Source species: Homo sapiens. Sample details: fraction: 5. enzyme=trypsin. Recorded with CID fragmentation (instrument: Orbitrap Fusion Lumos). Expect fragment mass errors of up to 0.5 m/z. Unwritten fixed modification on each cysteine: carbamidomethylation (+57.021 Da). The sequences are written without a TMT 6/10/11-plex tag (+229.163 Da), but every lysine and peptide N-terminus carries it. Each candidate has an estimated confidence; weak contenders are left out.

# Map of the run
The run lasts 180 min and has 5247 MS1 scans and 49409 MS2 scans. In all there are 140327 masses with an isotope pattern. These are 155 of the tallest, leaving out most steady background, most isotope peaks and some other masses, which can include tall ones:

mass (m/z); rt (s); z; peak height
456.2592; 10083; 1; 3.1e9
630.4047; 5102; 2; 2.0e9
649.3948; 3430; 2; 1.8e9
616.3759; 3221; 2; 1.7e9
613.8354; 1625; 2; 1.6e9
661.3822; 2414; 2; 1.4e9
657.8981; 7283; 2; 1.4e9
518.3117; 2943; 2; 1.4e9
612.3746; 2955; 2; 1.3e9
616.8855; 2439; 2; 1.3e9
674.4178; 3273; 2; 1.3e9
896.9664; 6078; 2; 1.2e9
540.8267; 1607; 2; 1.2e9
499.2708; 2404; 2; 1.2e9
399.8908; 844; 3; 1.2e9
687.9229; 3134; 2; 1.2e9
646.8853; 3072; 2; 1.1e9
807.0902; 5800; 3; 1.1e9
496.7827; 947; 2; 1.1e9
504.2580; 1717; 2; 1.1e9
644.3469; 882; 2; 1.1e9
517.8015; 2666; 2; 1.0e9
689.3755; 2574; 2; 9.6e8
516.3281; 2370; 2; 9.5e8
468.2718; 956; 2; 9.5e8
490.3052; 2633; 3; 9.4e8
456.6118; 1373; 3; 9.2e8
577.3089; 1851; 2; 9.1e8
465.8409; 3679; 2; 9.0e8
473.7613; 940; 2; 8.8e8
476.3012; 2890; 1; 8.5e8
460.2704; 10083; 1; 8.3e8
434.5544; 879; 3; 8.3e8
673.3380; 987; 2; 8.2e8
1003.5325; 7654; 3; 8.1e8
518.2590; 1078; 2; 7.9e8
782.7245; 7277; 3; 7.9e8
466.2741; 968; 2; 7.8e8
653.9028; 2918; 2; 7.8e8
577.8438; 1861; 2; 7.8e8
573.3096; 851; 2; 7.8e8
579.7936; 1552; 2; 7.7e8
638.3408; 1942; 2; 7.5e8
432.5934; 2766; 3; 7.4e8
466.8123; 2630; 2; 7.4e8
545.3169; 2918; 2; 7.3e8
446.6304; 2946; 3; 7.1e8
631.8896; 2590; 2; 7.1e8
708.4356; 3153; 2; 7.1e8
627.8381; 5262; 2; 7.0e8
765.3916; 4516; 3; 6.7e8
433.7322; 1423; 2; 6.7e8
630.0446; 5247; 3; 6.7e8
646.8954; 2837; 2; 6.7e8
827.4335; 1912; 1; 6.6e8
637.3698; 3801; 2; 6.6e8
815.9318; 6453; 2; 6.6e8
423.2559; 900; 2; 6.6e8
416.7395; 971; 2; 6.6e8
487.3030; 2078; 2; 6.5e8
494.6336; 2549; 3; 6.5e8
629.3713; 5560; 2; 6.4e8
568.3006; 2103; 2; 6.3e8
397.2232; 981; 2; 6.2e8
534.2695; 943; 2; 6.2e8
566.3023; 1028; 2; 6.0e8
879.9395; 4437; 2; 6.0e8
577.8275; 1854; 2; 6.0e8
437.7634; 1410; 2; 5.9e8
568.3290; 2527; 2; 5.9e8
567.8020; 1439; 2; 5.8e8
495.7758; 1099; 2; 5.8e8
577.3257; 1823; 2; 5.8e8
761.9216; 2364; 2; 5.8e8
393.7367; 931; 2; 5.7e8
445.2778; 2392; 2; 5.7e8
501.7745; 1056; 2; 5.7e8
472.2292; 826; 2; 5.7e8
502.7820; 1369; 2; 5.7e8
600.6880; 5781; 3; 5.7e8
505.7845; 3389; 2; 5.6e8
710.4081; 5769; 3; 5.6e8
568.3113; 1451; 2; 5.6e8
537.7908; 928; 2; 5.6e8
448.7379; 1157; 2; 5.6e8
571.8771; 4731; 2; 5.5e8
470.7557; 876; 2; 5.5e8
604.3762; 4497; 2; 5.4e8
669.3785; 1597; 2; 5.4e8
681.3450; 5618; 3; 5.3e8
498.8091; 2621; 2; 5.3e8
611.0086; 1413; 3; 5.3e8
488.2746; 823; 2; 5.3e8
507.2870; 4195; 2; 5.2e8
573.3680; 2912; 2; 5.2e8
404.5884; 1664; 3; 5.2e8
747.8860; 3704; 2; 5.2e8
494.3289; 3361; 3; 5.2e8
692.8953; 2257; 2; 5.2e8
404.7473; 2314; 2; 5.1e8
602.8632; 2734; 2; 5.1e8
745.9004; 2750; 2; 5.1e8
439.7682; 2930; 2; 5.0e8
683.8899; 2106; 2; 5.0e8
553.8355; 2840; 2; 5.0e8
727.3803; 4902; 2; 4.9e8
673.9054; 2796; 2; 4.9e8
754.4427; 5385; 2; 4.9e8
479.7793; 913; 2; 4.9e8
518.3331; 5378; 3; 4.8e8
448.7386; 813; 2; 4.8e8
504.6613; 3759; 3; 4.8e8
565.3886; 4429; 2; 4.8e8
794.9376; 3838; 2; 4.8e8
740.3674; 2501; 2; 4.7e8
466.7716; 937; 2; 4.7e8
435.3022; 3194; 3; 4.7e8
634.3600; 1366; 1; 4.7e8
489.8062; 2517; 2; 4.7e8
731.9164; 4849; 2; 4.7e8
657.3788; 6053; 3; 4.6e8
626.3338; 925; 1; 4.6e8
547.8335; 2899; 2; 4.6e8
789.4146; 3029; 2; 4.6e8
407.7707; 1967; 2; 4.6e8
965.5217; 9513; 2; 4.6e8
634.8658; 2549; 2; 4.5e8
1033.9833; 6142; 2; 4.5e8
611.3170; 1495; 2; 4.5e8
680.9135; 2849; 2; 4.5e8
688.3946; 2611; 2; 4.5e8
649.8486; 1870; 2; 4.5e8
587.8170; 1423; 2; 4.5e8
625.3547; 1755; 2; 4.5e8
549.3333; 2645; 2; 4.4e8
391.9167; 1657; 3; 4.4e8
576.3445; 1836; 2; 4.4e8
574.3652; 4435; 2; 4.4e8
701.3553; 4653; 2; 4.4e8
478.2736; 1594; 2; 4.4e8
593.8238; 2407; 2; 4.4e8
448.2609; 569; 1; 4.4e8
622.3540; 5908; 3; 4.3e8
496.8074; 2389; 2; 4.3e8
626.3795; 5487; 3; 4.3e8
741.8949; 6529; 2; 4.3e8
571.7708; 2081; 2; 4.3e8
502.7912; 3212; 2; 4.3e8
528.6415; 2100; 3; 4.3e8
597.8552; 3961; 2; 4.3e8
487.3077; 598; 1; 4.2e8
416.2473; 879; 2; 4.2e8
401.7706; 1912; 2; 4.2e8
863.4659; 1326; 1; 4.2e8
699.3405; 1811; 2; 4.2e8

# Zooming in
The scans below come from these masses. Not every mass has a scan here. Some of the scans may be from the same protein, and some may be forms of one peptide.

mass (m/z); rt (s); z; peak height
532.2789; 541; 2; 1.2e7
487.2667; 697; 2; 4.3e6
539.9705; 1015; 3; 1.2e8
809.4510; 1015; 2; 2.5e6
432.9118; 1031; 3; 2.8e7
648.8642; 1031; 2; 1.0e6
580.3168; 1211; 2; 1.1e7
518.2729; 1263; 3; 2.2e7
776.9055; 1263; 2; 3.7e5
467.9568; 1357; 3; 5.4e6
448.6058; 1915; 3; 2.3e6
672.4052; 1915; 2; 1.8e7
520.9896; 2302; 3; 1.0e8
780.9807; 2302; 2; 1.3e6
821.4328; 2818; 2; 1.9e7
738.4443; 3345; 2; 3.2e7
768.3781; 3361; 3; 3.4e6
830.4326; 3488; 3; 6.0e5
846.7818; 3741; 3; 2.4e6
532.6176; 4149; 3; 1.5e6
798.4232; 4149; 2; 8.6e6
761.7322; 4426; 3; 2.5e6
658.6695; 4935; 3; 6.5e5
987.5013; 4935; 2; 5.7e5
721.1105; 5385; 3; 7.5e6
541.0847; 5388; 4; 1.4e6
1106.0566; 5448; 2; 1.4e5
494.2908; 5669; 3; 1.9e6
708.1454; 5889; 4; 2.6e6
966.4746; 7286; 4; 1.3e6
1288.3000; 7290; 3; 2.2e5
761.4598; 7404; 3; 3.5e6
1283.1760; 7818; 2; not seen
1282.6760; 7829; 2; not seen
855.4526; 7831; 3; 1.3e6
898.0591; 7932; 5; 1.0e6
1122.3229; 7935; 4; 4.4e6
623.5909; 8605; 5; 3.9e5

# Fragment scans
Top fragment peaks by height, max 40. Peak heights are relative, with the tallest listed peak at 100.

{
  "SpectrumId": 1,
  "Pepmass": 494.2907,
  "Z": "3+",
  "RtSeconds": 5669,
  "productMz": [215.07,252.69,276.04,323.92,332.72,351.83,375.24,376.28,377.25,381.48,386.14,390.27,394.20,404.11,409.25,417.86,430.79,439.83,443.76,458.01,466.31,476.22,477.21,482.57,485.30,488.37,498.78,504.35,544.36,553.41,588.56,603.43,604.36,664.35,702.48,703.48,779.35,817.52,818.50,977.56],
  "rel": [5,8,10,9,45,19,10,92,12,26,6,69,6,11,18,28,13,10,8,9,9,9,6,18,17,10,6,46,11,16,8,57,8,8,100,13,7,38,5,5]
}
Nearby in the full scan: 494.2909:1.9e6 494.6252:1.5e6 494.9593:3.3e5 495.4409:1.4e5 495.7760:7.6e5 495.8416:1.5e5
Likeliest peptide: FLLVDCQK [secure]
Annotation: b4 702.48, y1 376.28, y4^2 390.27, b3 603.43, y2 504.35, y3^2 332.72, b5 817.52, b4^2 351.83, b5^2 409.25, b4 isotope 703.48, y5-H2O^2 430.79, y5^2 439.83, p-H2O^3 488.37, b3 isotope 604.36, y2^2 252.69, y3 664.35, y4 779.35, b6 977.56, b5 isotope 818.50

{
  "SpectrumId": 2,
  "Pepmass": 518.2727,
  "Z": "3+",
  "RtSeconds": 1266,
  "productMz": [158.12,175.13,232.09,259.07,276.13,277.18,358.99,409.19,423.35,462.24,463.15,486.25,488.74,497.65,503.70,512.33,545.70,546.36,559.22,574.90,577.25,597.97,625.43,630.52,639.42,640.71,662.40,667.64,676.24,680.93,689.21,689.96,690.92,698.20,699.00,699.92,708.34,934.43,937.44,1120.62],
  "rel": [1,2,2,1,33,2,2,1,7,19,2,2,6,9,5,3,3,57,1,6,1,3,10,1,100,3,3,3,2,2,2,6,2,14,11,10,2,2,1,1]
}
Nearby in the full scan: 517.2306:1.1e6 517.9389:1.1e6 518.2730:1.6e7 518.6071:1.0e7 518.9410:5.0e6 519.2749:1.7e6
Likeliest peptide: EKEMN[Deamidated]GETR [secure]
Annotation: b7^2 639.42, b5^2 546.36, y2 276.13, y4 462.24, b3^2 423.35, b8^2 689.96, b4^2 488.74, b6^2 574.90, p-H2O^3 512.33, y8^2 597.97, y4 isotope 463.15, b8-H2O^2 680.93, y6 708.34, y5 577.25

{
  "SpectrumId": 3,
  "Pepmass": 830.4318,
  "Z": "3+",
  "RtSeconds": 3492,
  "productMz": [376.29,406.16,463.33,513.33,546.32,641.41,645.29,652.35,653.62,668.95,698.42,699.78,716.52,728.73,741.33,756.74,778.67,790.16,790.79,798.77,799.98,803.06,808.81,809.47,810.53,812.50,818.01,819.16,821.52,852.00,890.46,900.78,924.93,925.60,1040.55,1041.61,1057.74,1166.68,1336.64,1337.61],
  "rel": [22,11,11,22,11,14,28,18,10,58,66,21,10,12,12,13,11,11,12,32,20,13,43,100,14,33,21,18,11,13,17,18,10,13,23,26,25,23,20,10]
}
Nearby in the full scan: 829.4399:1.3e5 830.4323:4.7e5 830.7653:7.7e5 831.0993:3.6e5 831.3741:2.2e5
Likeliest peptide: SLSQGSTNSNMLDVQGGAHK [secure]
Annotation: y6-NH3 809.47, y5 698.42, b11^2 668.95, b4 645.29, b19^2 1057.74, y8 1040.55, y2 513.33, y1 376.29, y11^2 699.78, b11 1336.64, b7 890.46, y6-NH3 isotope 810.53, y4 641.41, y7 925.60, y7^2 463.33, b9^2 546.32, b12-H2O^2 716.52, b11 isotope 1337.61, b16^2 924.93

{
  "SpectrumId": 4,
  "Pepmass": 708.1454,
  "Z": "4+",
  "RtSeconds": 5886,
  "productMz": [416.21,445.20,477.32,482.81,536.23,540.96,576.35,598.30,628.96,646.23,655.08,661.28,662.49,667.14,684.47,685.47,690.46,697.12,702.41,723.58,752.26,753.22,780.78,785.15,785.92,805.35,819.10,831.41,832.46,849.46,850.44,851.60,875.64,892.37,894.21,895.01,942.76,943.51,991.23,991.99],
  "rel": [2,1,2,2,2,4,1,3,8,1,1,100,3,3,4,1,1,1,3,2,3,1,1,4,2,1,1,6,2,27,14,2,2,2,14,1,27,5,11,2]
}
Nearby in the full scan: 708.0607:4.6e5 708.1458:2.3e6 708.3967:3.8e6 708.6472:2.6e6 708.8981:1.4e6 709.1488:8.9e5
Likeliest peptide: ELETFPPPEDLHDKFVTK [secure]
Annotation: y13^3 661.28, y12^2 942.76, b5 849.46, y11^2 894.21, b5 isotope 850.44, y13^2 991.23, y12^3 628.96, b5-H2O 831.41, y5^2 540.96, b4 702.41, y7^2 667.14, y6^2 598.30, y2 477.32, b5-H2O isotope 832.46

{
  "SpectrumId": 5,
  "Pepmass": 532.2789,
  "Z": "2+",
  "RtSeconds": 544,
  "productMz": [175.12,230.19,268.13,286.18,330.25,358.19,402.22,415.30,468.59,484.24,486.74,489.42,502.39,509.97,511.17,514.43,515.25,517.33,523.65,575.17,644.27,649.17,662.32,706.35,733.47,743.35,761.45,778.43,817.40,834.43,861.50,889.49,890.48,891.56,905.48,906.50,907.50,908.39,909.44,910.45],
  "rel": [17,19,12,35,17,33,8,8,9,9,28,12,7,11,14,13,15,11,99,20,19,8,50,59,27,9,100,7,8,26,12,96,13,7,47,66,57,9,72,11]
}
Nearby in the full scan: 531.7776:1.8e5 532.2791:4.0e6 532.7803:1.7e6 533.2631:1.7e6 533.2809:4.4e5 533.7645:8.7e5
Likeliest peptide: QGCSVQR [secure]
Annotation: b5 761.45, p-H2O^2 523.65, b6 889.49, y6 706.35, b4 662.32, y2-NH3 286.18, b1 358.19, b3 575.17, b4-H2O 644.27, y1 175.12, a1 330.25, b6 isotope 890.48, a6 861.50, y4 489.42, b5-H2O 743.35, b2 415.30, y3 402.22

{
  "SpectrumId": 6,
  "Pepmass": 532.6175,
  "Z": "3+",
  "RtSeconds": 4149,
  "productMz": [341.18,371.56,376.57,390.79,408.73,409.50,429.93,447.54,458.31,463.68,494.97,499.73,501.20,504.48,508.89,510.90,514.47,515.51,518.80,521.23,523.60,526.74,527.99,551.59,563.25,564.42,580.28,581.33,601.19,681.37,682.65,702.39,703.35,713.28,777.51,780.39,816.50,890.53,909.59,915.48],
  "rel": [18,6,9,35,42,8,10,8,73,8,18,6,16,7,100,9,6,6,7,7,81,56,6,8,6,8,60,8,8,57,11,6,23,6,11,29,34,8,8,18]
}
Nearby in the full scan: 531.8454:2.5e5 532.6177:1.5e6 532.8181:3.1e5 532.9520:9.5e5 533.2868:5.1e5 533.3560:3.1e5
Likeliest peptide: VNEMIVTGQYGR [probable]
Annotation: b7^2 508.89, b6^2 458.31, y5 580.28, y6 681.37, p-H2O^3 526.74, b5^2 408.73, y7^2 390.79, b5 816.50, y7 780.39, b4 703.35, b6 915.48, y6^2 341.18, y5 isotope 581.33, y8^2 447.54, b11-H2O^2 702.39, y5-NH3 563.25, b7-H2O^2 499.73

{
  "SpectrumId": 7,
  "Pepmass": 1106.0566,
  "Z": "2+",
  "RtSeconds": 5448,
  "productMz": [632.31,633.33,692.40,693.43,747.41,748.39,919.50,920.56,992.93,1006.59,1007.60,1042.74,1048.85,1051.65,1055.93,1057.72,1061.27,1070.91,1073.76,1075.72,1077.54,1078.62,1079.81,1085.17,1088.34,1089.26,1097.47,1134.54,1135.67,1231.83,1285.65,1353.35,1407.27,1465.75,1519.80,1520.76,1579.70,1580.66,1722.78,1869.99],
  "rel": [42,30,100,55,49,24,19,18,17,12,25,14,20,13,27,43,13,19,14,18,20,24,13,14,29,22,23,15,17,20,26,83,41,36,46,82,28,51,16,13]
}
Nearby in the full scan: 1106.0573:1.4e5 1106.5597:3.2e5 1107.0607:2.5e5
Likeliest peptide: LFSDGGLSQSQDDSIVGTR [probable]
Annotation: b4 692.40, b4 isotope 693.43, y7 747.41, y15 1519.80, y6 632.31, b13 1579.70, y7 isotope 748.39, y10 1077.54, b7 919.50, b9 1134.54, b8 1006.59

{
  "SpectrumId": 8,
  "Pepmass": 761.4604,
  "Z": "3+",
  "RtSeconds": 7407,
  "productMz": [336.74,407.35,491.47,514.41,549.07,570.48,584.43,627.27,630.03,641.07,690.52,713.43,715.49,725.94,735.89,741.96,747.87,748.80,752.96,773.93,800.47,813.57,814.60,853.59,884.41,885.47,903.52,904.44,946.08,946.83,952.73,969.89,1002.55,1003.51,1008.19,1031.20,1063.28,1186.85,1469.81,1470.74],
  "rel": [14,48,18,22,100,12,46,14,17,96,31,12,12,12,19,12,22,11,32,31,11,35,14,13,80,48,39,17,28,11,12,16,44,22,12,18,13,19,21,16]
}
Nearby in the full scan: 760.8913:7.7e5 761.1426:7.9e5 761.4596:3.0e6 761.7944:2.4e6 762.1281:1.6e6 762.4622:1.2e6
Likeliest peptide: KLLPADALVNCDLLLR [secure]
Annotation: b6^2 549.07, b8^2 641.07, b3^2 407.35, b7^2 584.43, y8 1002.55, y7 903.52, b3 813.57, b9^2 690.52, y8 isotope 1003.51, y4 514.41, b10^2 747.87, y13 1469.81, y13^2 735.89, b5^2 491.47, y7 isotope 904.44, y13 isotope 1470.74, b3 isotope 814.60

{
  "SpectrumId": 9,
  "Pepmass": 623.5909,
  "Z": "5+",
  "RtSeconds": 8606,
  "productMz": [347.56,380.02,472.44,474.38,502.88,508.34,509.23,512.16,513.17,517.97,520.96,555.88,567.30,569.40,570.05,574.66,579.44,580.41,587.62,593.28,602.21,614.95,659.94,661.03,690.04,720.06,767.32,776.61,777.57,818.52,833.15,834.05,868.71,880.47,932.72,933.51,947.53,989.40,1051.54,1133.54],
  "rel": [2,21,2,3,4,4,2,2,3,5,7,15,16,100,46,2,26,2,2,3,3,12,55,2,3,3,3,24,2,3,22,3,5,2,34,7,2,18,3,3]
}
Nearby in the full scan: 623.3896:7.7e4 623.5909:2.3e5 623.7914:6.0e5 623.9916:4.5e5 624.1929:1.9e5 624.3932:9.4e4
Likeliest peptide: TLVAVERPLDDIIAQLPPPIKK [probable]
Annotation: y6^2 569.40, b15^2 932.72, b12^2 776.61, b13^2 833.15, b16^2 989.40, y5^2 520.96, b14^2 868.71, y8^2 690.04, b11^2 720.06, y4^2 472.44

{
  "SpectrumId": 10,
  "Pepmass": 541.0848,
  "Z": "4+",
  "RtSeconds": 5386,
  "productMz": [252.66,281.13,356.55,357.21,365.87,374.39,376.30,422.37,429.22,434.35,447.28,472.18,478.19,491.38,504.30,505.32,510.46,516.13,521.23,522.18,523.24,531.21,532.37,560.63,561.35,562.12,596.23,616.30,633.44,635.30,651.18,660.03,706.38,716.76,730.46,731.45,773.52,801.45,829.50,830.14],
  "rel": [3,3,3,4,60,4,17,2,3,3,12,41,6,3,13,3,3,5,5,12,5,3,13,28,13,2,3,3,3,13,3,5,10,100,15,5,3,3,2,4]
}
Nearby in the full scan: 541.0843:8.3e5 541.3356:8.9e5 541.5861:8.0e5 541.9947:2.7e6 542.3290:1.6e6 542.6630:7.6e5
Likeliest peptide: SSLVFKPTLPEQK [secure]
Annotation: b9^2 716.76, y4^2 365.87, b6^2 560.63, y1 376.30, y4 730.46, y2 504.30, b8^2 660.03, y4 isotope 731.45, y3 633.44, y2 isotope 505.32, y9^2 773.52, b11^2 829.50

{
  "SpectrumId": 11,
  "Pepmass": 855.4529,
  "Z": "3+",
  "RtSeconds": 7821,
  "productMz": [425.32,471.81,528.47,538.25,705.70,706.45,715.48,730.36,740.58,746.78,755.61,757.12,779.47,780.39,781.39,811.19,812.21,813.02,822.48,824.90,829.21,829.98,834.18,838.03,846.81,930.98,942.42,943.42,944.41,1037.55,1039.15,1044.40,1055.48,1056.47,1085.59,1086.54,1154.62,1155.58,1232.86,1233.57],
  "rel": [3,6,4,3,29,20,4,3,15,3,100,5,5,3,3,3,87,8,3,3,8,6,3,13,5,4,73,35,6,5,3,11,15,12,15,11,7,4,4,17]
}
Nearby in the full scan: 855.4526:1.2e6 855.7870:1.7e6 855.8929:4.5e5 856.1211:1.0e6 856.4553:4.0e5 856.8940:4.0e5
Likeliest peptide: TSLSSPPWPEVVLPDPVEETR [probable]
Annotation: b12^2 755.61, b13^2 812.21, y8 942.42, y8 isotope 943.42, b11^2 705.70, b8 1085.59, y9 1055.48, y13^2 740.58, y9 isotope 1056.47, b8 isotope 1086.54, y10 1154.62, y8^2 471.81, y9-H2O 1037.55, y9^2 528.47, y10 isotope 1155.58, y6 730.36

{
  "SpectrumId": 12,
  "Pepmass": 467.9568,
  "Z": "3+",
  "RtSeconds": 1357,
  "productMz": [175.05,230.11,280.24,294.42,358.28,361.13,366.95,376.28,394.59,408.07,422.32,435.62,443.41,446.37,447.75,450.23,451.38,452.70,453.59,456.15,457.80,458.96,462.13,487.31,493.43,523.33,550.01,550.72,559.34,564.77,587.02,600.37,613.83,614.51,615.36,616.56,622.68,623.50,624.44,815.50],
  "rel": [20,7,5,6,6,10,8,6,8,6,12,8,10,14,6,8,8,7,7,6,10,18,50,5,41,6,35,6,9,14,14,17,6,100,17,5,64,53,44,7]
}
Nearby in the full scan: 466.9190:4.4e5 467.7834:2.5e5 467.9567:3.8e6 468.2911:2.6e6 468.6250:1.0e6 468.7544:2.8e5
Likeliest peptide: KQQAALER [secure]
Annotation: b7^2 614.51, p-H2O^3 462.13, b5^2 493.43, b6^2 550.01, y1 175.05, b3^2 422.32, b4^2 457.80, y5 or a1 559.34, b2^2 358.28, y7^2 408.07, y5^2 280.24

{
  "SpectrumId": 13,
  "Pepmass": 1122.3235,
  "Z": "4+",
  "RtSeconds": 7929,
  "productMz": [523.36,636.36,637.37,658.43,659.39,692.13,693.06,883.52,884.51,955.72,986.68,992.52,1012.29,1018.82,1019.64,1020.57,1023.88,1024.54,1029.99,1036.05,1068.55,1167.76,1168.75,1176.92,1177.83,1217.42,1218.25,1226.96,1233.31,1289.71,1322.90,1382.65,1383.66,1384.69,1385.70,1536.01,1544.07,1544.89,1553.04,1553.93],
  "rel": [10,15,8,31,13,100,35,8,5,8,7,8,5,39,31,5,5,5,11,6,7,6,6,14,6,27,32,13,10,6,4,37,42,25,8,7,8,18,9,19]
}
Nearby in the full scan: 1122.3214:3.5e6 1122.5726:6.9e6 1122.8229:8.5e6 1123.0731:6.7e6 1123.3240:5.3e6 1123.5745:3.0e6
Likeliest peptide: ELSVPQGPGAGAESTGEIINNTVPLENSIPGNCCSALFK [uncertain]
Annotation: y10^2 692.13, y16^2 1018.82, y10 1382.65, b4 658.43, b23-H2O^2 1217.42, y3 636.36, b22^2 1176.92, b4 isotope 659.39, y2 523.36, b29^2 1553.04, y3 isotope 637.37, b6 883.52, b22-H2O^2 1167.76, b19^2 1012.29, b6 isotope 884.51

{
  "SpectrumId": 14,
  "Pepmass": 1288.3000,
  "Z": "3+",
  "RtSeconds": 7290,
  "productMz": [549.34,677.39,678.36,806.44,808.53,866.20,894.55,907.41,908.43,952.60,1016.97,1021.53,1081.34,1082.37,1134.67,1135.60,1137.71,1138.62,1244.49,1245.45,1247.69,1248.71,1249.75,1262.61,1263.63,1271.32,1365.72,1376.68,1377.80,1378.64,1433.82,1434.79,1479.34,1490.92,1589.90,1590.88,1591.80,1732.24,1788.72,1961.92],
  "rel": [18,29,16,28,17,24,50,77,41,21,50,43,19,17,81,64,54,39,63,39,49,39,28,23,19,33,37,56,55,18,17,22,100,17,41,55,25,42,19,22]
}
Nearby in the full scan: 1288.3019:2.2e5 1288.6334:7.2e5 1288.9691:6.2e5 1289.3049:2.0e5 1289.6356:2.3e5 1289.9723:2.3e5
Likeliest peptide: QIYQQMLLEGGVNQEDGPDQQQNLTEQFLNR [probable]
Annotation: b7 or y9 1134.67, y7 907.41, y22^2 1244.49, b9 1376.68, b9 isotope 1377.80, y19^2 1137.71, y15^2 894.55, b8 1247.69, b6 1021.53, y7 isotope 908.43, b12 1589.90, b8 isotope 1248.71, y5 677.39, y6 806.44, y14^2 866.20, y10 1262.61, y10 isotope 1263.63, y4 549.34, b11 1490.92, b10 1433.82, y5 isotope 678.36

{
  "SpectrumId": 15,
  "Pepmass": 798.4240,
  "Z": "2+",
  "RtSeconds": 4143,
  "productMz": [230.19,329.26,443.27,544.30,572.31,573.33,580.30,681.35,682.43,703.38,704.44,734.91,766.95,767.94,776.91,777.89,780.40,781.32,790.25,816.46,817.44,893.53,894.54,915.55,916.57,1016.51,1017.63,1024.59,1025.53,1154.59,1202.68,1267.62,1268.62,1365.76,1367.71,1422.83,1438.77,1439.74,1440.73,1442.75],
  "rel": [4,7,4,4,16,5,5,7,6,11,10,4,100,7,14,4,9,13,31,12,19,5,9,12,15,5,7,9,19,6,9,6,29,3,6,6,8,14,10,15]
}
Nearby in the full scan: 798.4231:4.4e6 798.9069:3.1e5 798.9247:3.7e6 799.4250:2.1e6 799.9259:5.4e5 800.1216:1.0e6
The same neutral mass as scan 6, in a different charge state and at about the same time. Recurring here: scan 6's b4, b5, b6, y5, y6 and y7.
Likeliest peptide: VNEMIVTGQYGR [secure]
Annotation: p-NH3^2 790.25, b3 572.31, b5 816.46, b6 915.55, b4 703.38, y7 780.40, y9 1024.59, b1 329.26, y6 681.35, y11 1267.62, y8 893.53, b3 isotope 573.33, y5 580.30, b7 1016.51, a3 544.30, b2 443.27

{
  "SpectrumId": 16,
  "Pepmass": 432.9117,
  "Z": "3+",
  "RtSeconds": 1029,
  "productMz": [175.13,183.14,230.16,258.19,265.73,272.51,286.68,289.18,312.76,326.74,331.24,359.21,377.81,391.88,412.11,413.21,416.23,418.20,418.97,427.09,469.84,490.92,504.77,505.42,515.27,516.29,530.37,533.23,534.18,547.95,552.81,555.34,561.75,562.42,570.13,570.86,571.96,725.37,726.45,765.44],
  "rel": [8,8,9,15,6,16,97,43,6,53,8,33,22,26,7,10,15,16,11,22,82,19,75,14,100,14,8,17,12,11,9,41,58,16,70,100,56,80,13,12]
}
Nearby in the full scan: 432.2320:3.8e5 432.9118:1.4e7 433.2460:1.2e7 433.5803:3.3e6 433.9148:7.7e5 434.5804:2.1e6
Likeliest peptide: EGRPLPEGGR [secure]
Annotation: y5 515.27, b3^2 286.68, y9^2 469.84, y7 725.37, b7^2 504.77, b9^2 561.75, y3 289.18, b3-NH3 555.34, b1 359.21, b5^2 391.88, p-H2O^3 427.09, b8^2 533.23, y4 418.20, b2 416.23, y5^2 258.19, y5 isotope 516.29, y7 isotope 726.45, b5-NH3 765.44, b9-H2O^2 552.81, y1 175.13, a1 331.24

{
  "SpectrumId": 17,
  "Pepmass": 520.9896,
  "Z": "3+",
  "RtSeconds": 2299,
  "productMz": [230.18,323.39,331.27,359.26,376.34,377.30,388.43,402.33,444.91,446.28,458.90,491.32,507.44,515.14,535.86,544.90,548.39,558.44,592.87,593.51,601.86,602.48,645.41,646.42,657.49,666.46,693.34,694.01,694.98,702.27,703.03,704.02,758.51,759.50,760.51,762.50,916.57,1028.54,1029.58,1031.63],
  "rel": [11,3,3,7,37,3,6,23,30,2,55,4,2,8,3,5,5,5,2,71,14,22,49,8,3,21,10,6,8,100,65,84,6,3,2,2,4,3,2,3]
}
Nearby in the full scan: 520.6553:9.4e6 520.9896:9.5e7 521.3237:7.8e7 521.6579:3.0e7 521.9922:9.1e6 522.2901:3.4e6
Likeliest peptide: ESKLPGDK [secure]
Annotation: b7^2 593.51, b4^2 458.90, y4 645.41, y1 376.34, b3^2 402.33, y7^2 601.86, y4 isotope 646.42, y5 758.51, y6^2 558.44, y3 548.39, b4 916.57, y2 491.32, y5 isotope 759.50, b6^2 535.86, y1 isotope 377.30, a1 331.27, y4^2 323.39, b5^2 507.44, b2 446.28

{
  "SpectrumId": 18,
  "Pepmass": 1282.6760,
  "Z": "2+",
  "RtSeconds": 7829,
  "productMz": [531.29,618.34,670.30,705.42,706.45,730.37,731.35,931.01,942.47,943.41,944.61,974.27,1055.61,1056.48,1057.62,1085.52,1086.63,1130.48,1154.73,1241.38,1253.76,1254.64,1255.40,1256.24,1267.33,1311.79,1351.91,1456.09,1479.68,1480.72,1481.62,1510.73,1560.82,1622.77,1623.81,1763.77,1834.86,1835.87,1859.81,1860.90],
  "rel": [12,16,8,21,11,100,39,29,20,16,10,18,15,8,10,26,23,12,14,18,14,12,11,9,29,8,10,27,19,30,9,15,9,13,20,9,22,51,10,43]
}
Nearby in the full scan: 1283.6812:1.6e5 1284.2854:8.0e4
The same neutral mass as scan 11, in a different charge state and at about the same time. Shared peaks include that scan's b8, y6, y8 and y9.
Likeliest peptide: TSLSSPPWPEVVLPDPVEETR [probable]
Annotation: y6 730.37, y6 isotope 731.35, b8 1085.52, b8 isotope 1086.63, b15 1834.86, b5 705.42, y8 942.47, y13 1479.68, y17^2 974.27, b4 618.34, y9 1055.61, y10 or a9 1154.73, y11 1253.76, b13 1622.77, b3 531.29, y11 isotope 1254.64, b5 isotope 706.45, y16 1859.81, a8 1057.62, b10 1311.79, y9 isotope 1056.48

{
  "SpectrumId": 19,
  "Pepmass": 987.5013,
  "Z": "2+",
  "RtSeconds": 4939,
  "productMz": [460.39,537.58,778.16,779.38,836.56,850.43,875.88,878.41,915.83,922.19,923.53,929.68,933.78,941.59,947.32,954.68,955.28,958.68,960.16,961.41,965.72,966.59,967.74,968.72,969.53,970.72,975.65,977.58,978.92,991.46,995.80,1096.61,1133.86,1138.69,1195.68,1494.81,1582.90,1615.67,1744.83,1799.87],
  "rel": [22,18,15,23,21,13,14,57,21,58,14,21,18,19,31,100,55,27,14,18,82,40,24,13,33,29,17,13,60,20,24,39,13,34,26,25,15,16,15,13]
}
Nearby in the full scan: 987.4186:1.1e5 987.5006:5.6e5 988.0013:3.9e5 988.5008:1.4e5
Likeliest peptide: YSGNQVLFCSETIAR [secure]
Annotation: p-H2O^2 978.92, b6 878.41, y9 1096.61, b8 1138.69, y10 1195.68, y13 1494.81, b5 779.38, y4 460.39, y7 836.56, b7 991.46, b14 1799.87, a6 850.43

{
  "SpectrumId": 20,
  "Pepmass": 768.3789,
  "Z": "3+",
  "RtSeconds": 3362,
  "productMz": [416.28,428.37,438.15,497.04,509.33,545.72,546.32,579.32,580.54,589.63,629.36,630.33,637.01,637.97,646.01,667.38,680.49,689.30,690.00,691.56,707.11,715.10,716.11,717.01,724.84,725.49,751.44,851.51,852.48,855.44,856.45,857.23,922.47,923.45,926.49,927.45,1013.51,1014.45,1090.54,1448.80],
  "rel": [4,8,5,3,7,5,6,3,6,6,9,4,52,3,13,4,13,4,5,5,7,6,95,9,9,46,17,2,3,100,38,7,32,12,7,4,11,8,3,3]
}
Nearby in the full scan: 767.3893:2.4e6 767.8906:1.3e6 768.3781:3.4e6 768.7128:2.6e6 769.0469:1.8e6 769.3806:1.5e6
Likeliest peptide: AQSS[Phospho]PAAPASLSAPEPASQAR [favoured]; AQS[Phospho]SPAAPASLSAPEPASQAR [outside chance]
The doubt is over which residue is modified.
Annotation (top candidate): y8 855.44, b13-H2O^2 716.11, b11-H2O^2 637.01, y8 isotope 856.45, b7 922.47, b11^2 646.01, b12-H2O^2 680.49, b7 isotope 923.45, y10 1013.51, b13^2 724.84, y6 629.36, y10 isotope 1014.45, y8^2 428.37, y9 926.49, y14^2 691.56, b12^2 689.30, y9 isotope 927.45, y6 isotope 630.33, b13 1448.80, b9 1090.54, b6 851.51

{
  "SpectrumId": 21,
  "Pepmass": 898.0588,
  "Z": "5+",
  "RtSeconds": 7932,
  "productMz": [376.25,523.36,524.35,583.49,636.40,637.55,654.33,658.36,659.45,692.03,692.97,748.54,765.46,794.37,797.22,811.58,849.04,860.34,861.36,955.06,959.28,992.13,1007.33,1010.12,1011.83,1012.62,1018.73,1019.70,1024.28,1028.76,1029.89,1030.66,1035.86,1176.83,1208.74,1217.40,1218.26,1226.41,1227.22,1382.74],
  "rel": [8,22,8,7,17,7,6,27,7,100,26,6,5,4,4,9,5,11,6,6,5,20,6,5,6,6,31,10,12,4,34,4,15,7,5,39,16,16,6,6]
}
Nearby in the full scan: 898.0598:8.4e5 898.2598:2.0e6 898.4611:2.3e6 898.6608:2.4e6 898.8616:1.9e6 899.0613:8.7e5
Likeliest peptide: ELSVPQGPGAGAESTGEIINNTVPLENSIPGNCCSALFK [uncertain]
Annotation: y10^2 692.03, b23-H2O^2 1217.40, y16^2 1018.73, b4 658.36, y2 523.36, y3 636.40, b23^2 1226.41, y1 376.25, y2 isotope 524.35, b4 isotope 659.45, y3 isotope 637.55, b22^2 1176.83, y10 1382.74, y11^2 748.54, y13^2 849.04, y5 794.37

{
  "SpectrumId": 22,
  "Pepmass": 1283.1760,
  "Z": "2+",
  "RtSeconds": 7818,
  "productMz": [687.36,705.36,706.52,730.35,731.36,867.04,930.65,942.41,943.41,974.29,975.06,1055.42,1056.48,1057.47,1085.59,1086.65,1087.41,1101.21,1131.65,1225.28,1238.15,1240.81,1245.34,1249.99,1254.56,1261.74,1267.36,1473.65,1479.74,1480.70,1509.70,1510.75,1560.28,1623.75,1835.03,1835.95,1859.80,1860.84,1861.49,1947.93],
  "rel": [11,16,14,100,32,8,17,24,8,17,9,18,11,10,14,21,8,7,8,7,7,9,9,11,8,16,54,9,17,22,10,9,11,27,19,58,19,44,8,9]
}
Likeliest peptide: TSLSSPPWPEVVLPDPVEETR via the M+1 peak [probable]
Annotation: y6 730.35, y6 isotope 731.36, y8 942.41, b15 1835.03, y16 1859.80, y9 1055.42, y17^2 974.29, y16^2 930.65, y13 1479.74, b5 705.36, b8 1085.59, y9 isotope 1056.48, b5-H2O 687.36, b12 1509.70, b12 isotope 1510.75, y8 isotope 943.41

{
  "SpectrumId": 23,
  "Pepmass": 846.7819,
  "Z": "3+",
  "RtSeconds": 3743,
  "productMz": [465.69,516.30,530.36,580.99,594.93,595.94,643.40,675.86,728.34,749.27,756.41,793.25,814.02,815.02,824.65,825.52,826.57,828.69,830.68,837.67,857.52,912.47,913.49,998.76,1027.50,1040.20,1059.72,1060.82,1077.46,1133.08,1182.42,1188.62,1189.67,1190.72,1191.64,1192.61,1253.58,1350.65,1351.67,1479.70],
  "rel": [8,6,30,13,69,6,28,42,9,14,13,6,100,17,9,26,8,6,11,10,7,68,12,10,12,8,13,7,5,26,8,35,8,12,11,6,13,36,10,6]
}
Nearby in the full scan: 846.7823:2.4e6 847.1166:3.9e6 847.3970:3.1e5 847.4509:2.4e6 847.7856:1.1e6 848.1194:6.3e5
Likeliest peptide: TEKLEEPPEDSPPVEEVR [secure]
Annotation: b10^2 814.02, b6^2 594.93, y8 912.47, y12^2 675.86, y12 1350.65, b6 1188.62, b5^2 530.36, b7^2 643.40, b16^2 1133.08, y7 825.52, y11 1253.58, b9^2 756.41, b5 or b15-H2O^2 1059.72, y8 isotope 913.49, y9 1027.50, y12 isotope 1351.67, y6 728.34, y7 isotope 826.57, y16^2 1040.20, b6 isotope 1189.67, b4^2 465.69, b17^2 1182.42, b11^2 857.52, y13 1479.70

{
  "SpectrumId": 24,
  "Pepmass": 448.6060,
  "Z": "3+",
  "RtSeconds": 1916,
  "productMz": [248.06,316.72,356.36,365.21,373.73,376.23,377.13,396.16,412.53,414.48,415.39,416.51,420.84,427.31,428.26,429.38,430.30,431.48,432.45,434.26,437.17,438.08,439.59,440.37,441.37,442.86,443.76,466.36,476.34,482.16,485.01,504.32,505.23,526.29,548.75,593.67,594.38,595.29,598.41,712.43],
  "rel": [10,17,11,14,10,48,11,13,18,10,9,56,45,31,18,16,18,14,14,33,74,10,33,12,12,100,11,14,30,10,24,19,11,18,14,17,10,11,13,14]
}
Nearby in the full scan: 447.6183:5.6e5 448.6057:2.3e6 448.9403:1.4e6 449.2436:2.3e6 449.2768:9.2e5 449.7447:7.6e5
Likeliest peptide: SLPANQQK [secure]
Annotation: p-H2O^3 442.86, y1 376.23, b6^2 420.84, b7^2 485.01, y2 504.32, b2 430.30, y3^2 316.72, b5 712.43, b4 598.41, y1 isotope 377.13, y4^2 373.73

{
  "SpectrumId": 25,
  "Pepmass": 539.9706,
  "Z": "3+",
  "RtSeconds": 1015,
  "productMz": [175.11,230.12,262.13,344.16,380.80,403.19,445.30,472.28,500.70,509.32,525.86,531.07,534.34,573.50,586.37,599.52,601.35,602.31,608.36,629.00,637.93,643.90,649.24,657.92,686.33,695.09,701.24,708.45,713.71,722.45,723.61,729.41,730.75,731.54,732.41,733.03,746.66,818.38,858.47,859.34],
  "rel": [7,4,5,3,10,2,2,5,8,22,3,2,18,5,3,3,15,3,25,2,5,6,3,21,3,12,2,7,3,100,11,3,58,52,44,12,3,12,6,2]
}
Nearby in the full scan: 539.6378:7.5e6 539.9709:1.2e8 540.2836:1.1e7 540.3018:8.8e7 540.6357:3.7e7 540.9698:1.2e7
Likeliest peptide: NQEQEKVER [secure]
Annotation: b8^2 722.45, b6^2 608.36, y6^2 509.32, b7^2 657.92, p-H2O^3 534.34, b3 601.35, y4^2 380.80, y1 175.11, b5 858.47, b2 472.28, y8^2 637.93, b1 344.16, b4 729.41, b3 isotope 602.31, y5^2 445.30, b5 isotope 859.34, y3 403.19

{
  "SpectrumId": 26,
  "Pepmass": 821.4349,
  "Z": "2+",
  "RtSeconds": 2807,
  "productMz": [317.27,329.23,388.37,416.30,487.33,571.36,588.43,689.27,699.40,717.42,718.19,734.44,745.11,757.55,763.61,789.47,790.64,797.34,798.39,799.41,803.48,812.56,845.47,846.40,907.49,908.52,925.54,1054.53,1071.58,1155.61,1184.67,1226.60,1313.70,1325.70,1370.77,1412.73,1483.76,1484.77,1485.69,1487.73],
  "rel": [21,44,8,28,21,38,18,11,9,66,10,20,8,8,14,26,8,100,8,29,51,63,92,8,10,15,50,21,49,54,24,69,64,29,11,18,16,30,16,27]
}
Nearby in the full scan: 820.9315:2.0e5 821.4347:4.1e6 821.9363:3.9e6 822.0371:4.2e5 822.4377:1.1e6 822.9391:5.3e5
Likeliest peptide: SVATEQPELEGPR [secure]
Annotation: y7 797.34, b6 845.47, y11 1226.60, b5 717.42, b10 1313.70, p-H2O^2 812.56, y10 1155.61, y8 925.54, b8 1071.58, y3 329.23, y5 571.36, y12 1325.70, b2 416.30, b9 1184.67, y9 1054.53, b3 487.33, b1 317.27, b4 588.43, y8-NH3 908.52, b11 1370.77, y8-H2O 907.49, b5-H2O 699.40, b6 isotope 846.40, a2 388.37, y7 isotope 798.39

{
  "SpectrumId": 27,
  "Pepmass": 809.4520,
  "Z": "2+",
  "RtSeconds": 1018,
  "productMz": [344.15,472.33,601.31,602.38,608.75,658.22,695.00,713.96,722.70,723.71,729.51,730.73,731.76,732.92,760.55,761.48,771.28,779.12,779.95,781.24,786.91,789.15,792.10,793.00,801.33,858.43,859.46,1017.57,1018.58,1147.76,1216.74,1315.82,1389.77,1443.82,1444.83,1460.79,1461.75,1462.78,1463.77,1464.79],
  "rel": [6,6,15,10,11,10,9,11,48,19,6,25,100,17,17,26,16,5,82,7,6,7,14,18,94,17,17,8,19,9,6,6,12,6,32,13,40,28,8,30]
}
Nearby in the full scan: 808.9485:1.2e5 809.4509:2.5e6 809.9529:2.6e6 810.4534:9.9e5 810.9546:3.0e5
The same neutral mass as scan 25, in a different charge state and at about the same time. Recurring here: scan 25's b1, b2, b3, b4, b5, b7^2 and b8^2.
Likeliest peptide: NQEQEKVER [secure]
Annotation: p-NH3^2 801.33, b8^2 722.70, b5 858.43, y4 760.55, b3 601.31, b7^2 658.22, y6 1017.57, b4 729.51, b1 344.15, b8 1443.82, b2 472.33

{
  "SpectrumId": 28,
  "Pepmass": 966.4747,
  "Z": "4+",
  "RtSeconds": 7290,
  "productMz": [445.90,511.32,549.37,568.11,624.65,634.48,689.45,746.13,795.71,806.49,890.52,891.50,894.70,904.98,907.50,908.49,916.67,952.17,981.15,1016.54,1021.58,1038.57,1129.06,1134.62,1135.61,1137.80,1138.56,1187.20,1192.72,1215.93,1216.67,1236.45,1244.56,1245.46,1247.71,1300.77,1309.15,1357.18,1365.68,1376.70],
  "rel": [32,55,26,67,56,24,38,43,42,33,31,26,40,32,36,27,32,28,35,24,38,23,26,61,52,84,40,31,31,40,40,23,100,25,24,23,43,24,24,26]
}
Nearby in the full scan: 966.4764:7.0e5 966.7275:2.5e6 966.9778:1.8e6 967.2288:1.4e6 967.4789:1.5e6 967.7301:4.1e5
Same neutral mass as scan 14, at another charge and at about the same time. The peaks in common include scan 14's b8, b9, y4, y6, y7, y15^2, y19^2 and y22^2.
Likeliest peptide: QIYQQMLLEGGVNQEDGPDQQQNLTEQFLNR [secure]
Annotation: y22^2 1244.56, y19^2 1137.80, y9 or b7 1134.62, y15^2 894.70, y21^2 1215.93, b6 1021.58, y7 907.50, b15^2 981.15, y6 806.49, b5 890.52, y20^2 1187.20, y16^2 952.17, b9 1376.70, y4 549.37, y17^2 1016.54, b8 1247.71, b3 634.48, b16^2 1038.57

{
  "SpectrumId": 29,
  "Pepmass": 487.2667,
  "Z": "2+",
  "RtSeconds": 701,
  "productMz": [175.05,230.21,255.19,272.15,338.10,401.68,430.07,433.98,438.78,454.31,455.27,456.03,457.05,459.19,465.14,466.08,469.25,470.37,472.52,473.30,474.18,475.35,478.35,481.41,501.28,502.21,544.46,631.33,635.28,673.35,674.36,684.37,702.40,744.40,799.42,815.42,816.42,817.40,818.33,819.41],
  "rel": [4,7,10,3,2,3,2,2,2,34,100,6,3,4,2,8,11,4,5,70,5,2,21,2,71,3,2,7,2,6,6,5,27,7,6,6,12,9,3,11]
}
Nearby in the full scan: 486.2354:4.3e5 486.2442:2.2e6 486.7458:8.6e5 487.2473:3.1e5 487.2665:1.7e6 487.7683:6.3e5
Likeliest peptide: AGDASAPR [secure]
Annotation: b3-H2O 455.27, y5 501.28, b3 473.30, b6 702.40, p-H2O^2 478.35, y2-NH3 255.19, b5 631.33, b7 799.42, y7 673.35, b3 isotope 474.18, b6-H2O 684.37, y1 175.05, y2 272.15, y5 isotope 502.21

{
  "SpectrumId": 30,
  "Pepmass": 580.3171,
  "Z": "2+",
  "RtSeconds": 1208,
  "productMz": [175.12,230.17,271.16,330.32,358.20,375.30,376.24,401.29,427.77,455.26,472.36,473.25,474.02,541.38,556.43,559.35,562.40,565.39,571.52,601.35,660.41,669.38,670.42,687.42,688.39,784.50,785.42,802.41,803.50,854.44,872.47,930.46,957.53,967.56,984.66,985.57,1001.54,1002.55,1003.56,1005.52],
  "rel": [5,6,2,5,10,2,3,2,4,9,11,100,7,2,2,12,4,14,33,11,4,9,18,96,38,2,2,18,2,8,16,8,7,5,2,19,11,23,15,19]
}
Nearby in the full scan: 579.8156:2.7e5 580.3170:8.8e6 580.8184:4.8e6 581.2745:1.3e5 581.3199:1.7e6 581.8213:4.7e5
Likeliest peptide: QDQSPSLR [secure]
Annotation: b2 473.25, y6 687.42, p-H2O^2 571.52, b7 985.57, y7 802.41, y6-NH3 or b4-H2O 670.42, b6 872.47, y5 559.35, b3 601.35, y4 472.36, b1 or y3-NH3 358.20, b2-H2O or y4-NH3 455.26, y6-H2O 669.38, b6-H2O 854.44, a7 957.53, a1 330.32, b7-H2O 967.56, y1 175.12, a4 660.41, y5-H2O 541.38, y7 isotope 803.50, y7-H2O 784.50, y3 375.30

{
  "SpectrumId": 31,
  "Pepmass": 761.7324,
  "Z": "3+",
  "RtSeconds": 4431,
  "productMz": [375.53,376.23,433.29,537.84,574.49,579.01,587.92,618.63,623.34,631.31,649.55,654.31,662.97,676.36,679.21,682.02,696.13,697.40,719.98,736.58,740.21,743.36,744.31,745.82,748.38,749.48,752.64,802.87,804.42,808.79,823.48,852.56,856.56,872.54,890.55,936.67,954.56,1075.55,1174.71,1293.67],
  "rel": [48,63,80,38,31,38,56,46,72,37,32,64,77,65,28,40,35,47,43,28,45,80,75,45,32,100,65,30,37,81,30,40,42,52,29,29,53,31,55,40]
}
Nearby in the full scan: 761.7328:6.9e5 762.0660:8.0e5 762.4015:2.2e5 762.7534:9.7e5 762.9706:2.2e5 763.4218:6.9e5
Likeliest peptide: ADFLPQSSVASQSSSEGK [probable]
Annotation: y2 433.29, b10^2 623.34, b4 676.36, y1 376.23, b9^2 587.92, b9 1174.71, b17^2 954.56, b9-H2O^2 579.01, y14^2 804.42, y4 649.55, b8 1075.55, y6 823.48, y5 736.58

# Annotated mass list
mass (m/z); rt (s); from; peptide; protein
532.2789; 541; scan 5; QGCSVQR; FAM83B
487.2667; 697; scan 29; AGDASAPR; FAM83B
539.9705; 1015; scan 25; NQEQEKVER; EIF3CL (or a close relative)
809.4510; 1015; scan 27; NQEQEKVER; EIF3CL (or a close relative)
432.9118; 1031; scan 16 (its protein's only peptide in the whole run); EGRPLPEGGR; SOX9 (rests on one peptide)
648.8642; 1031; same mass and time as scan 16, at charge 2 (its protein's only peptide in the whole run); EGRPLPEGGR; SOX9 (rests on one peptide)
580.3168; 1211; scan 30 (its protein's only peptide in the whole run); QDQSPSLR; PMS2CL (or a close relative) (rests on one peptide)
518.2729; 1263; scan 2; EKEMN[Deamidated]GETR; DDX21
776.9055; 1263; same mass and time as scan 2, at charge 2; EKEMN[Deamidated]GETR; DDX21
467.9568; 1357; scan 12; KQQAALER; HDAC7
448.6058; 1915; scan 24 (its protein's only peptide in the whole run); SLPANQQK; CARNMT1 (rests on one peptide)
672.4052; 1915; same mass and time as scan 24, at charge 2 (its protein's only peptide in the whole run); SLPANQQK; CARNMT1 (rests on one peptide)
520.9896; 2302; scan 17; ESKLPGDK; CANX
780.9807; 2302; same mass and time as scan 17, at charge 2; ESKLPGDK; CANX
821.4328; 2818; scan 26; SVATEQPELEGPR; DDX21
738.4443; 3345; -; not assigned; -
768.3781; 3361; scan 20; AQSS[Phospho]PAAPASLSAPEPASQAR (site uncertain); HDAC7
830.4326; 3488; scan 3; SLSQGSTNSNMLDVQGGAHK; RAPGEF6
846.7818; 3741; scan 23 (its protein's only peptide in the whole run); TEKLEEPPEDSPPVEEVR; ELK3 (rests on one peptide)
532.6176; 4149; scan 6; VNEMIVTGQYGR; MRPL21
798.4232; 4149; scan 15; VNEMIVTGQYGR; MRPL21
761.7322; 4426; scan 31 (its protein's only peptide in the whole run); ADFLPQSSVASQSSSEGK; PJA1 (rests on one peptide)
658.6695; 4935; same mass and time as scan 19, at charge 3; YSGNQVLFCSETIAR; RAPGEF6
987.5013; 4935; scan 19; YSGNQVLFCSETIAR; RAPGEF6
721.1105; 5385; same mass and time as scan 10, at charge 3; SSLVFKPTLPEQK; FAM83B
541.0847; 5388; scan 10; SSLVFKPTLPEQK; FAM83B
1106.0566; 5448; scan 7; LFSDGGLSQSQDDSIVGTR; RAPGEF6
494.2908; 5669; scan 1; FLLVDCQK; FAM83B
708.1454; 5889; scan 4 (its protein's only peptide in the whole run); ELETFPPPEDLHDKFVTK; DIAPH3 (rests on one peptide)
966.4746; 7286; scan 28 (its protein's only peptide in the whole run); QIYQQMLLEGGVNQEDGPDQQQNLTEQFLNR; WDR47 (rests on one peptide)
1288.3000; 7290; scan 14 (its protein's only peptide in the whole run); QIYQQMLLEGGVNQEDGPDQQQNLTEQFLNR; WDR47 (rests on one peptide)
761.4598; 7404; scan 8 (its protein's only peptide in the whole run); KLLPADALVNCDLLLR; TBC1D4 (rests on one peptide)
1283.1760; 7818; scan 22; TSLSSPPWPEVVLPDPVEETR via the M+1 peak; MRPL21
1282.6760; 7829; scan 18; TSLSSPPWPEVVLPDPVEETR; MRPL21
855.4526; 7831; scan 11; TSLSSPPWPEVVLPDPVEETR; MRPL21
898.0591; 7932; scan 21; ELSVPQGPGAGAESTGEIINNTVPLENSIPGNCCSALFK (uncertain); STAT6, if the peptide is right
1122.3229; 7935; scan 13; ELSVPQGPGAGAESTGEIINNTVPLENSIPGNCCSALFK (uncertain); STAT6, if the peptide is right
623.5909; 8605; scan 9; TLVAVERPLDDIIAQLPPPIKK; UTP4

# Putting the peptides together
- Scans 1, 5, 10 and 29: 4 peptides of Protein FAM83B (FAM83B, Q5T0W9). These scans cover residues 195-201, 231-238, 542-554 and 881-888 of its 1011 residues.
- Scans 2 and 26: 2 peptides of Nucleolar RNA helicase 2 (DDX21, Q9NR30). These scans cover residues 136-144 and 706-718 of its 783 residues.
- Scans 3, 7 and 19: 3 peptides of Rap guanine nucleotide exchange factor 6 (RAPGEF6, Q8TEU7). These scans cover residues 58-72, 692-710 and 1068-1087 of its 1601 residues.
- Scans 6, 11, 15, 18 and 22: 2 peptides of Large ribosomal subunit protein bL21m (MRPL21, Q7Z2W9). These scans cover residues 54-74 and 83-94 of its 205 residues.
- Scans 12 and 20: 2 peptides of Histone deacetylase 7 (HDAC7, Q8WUI4). These scans cover residues 96-103 and 484-504 of its 952 residues.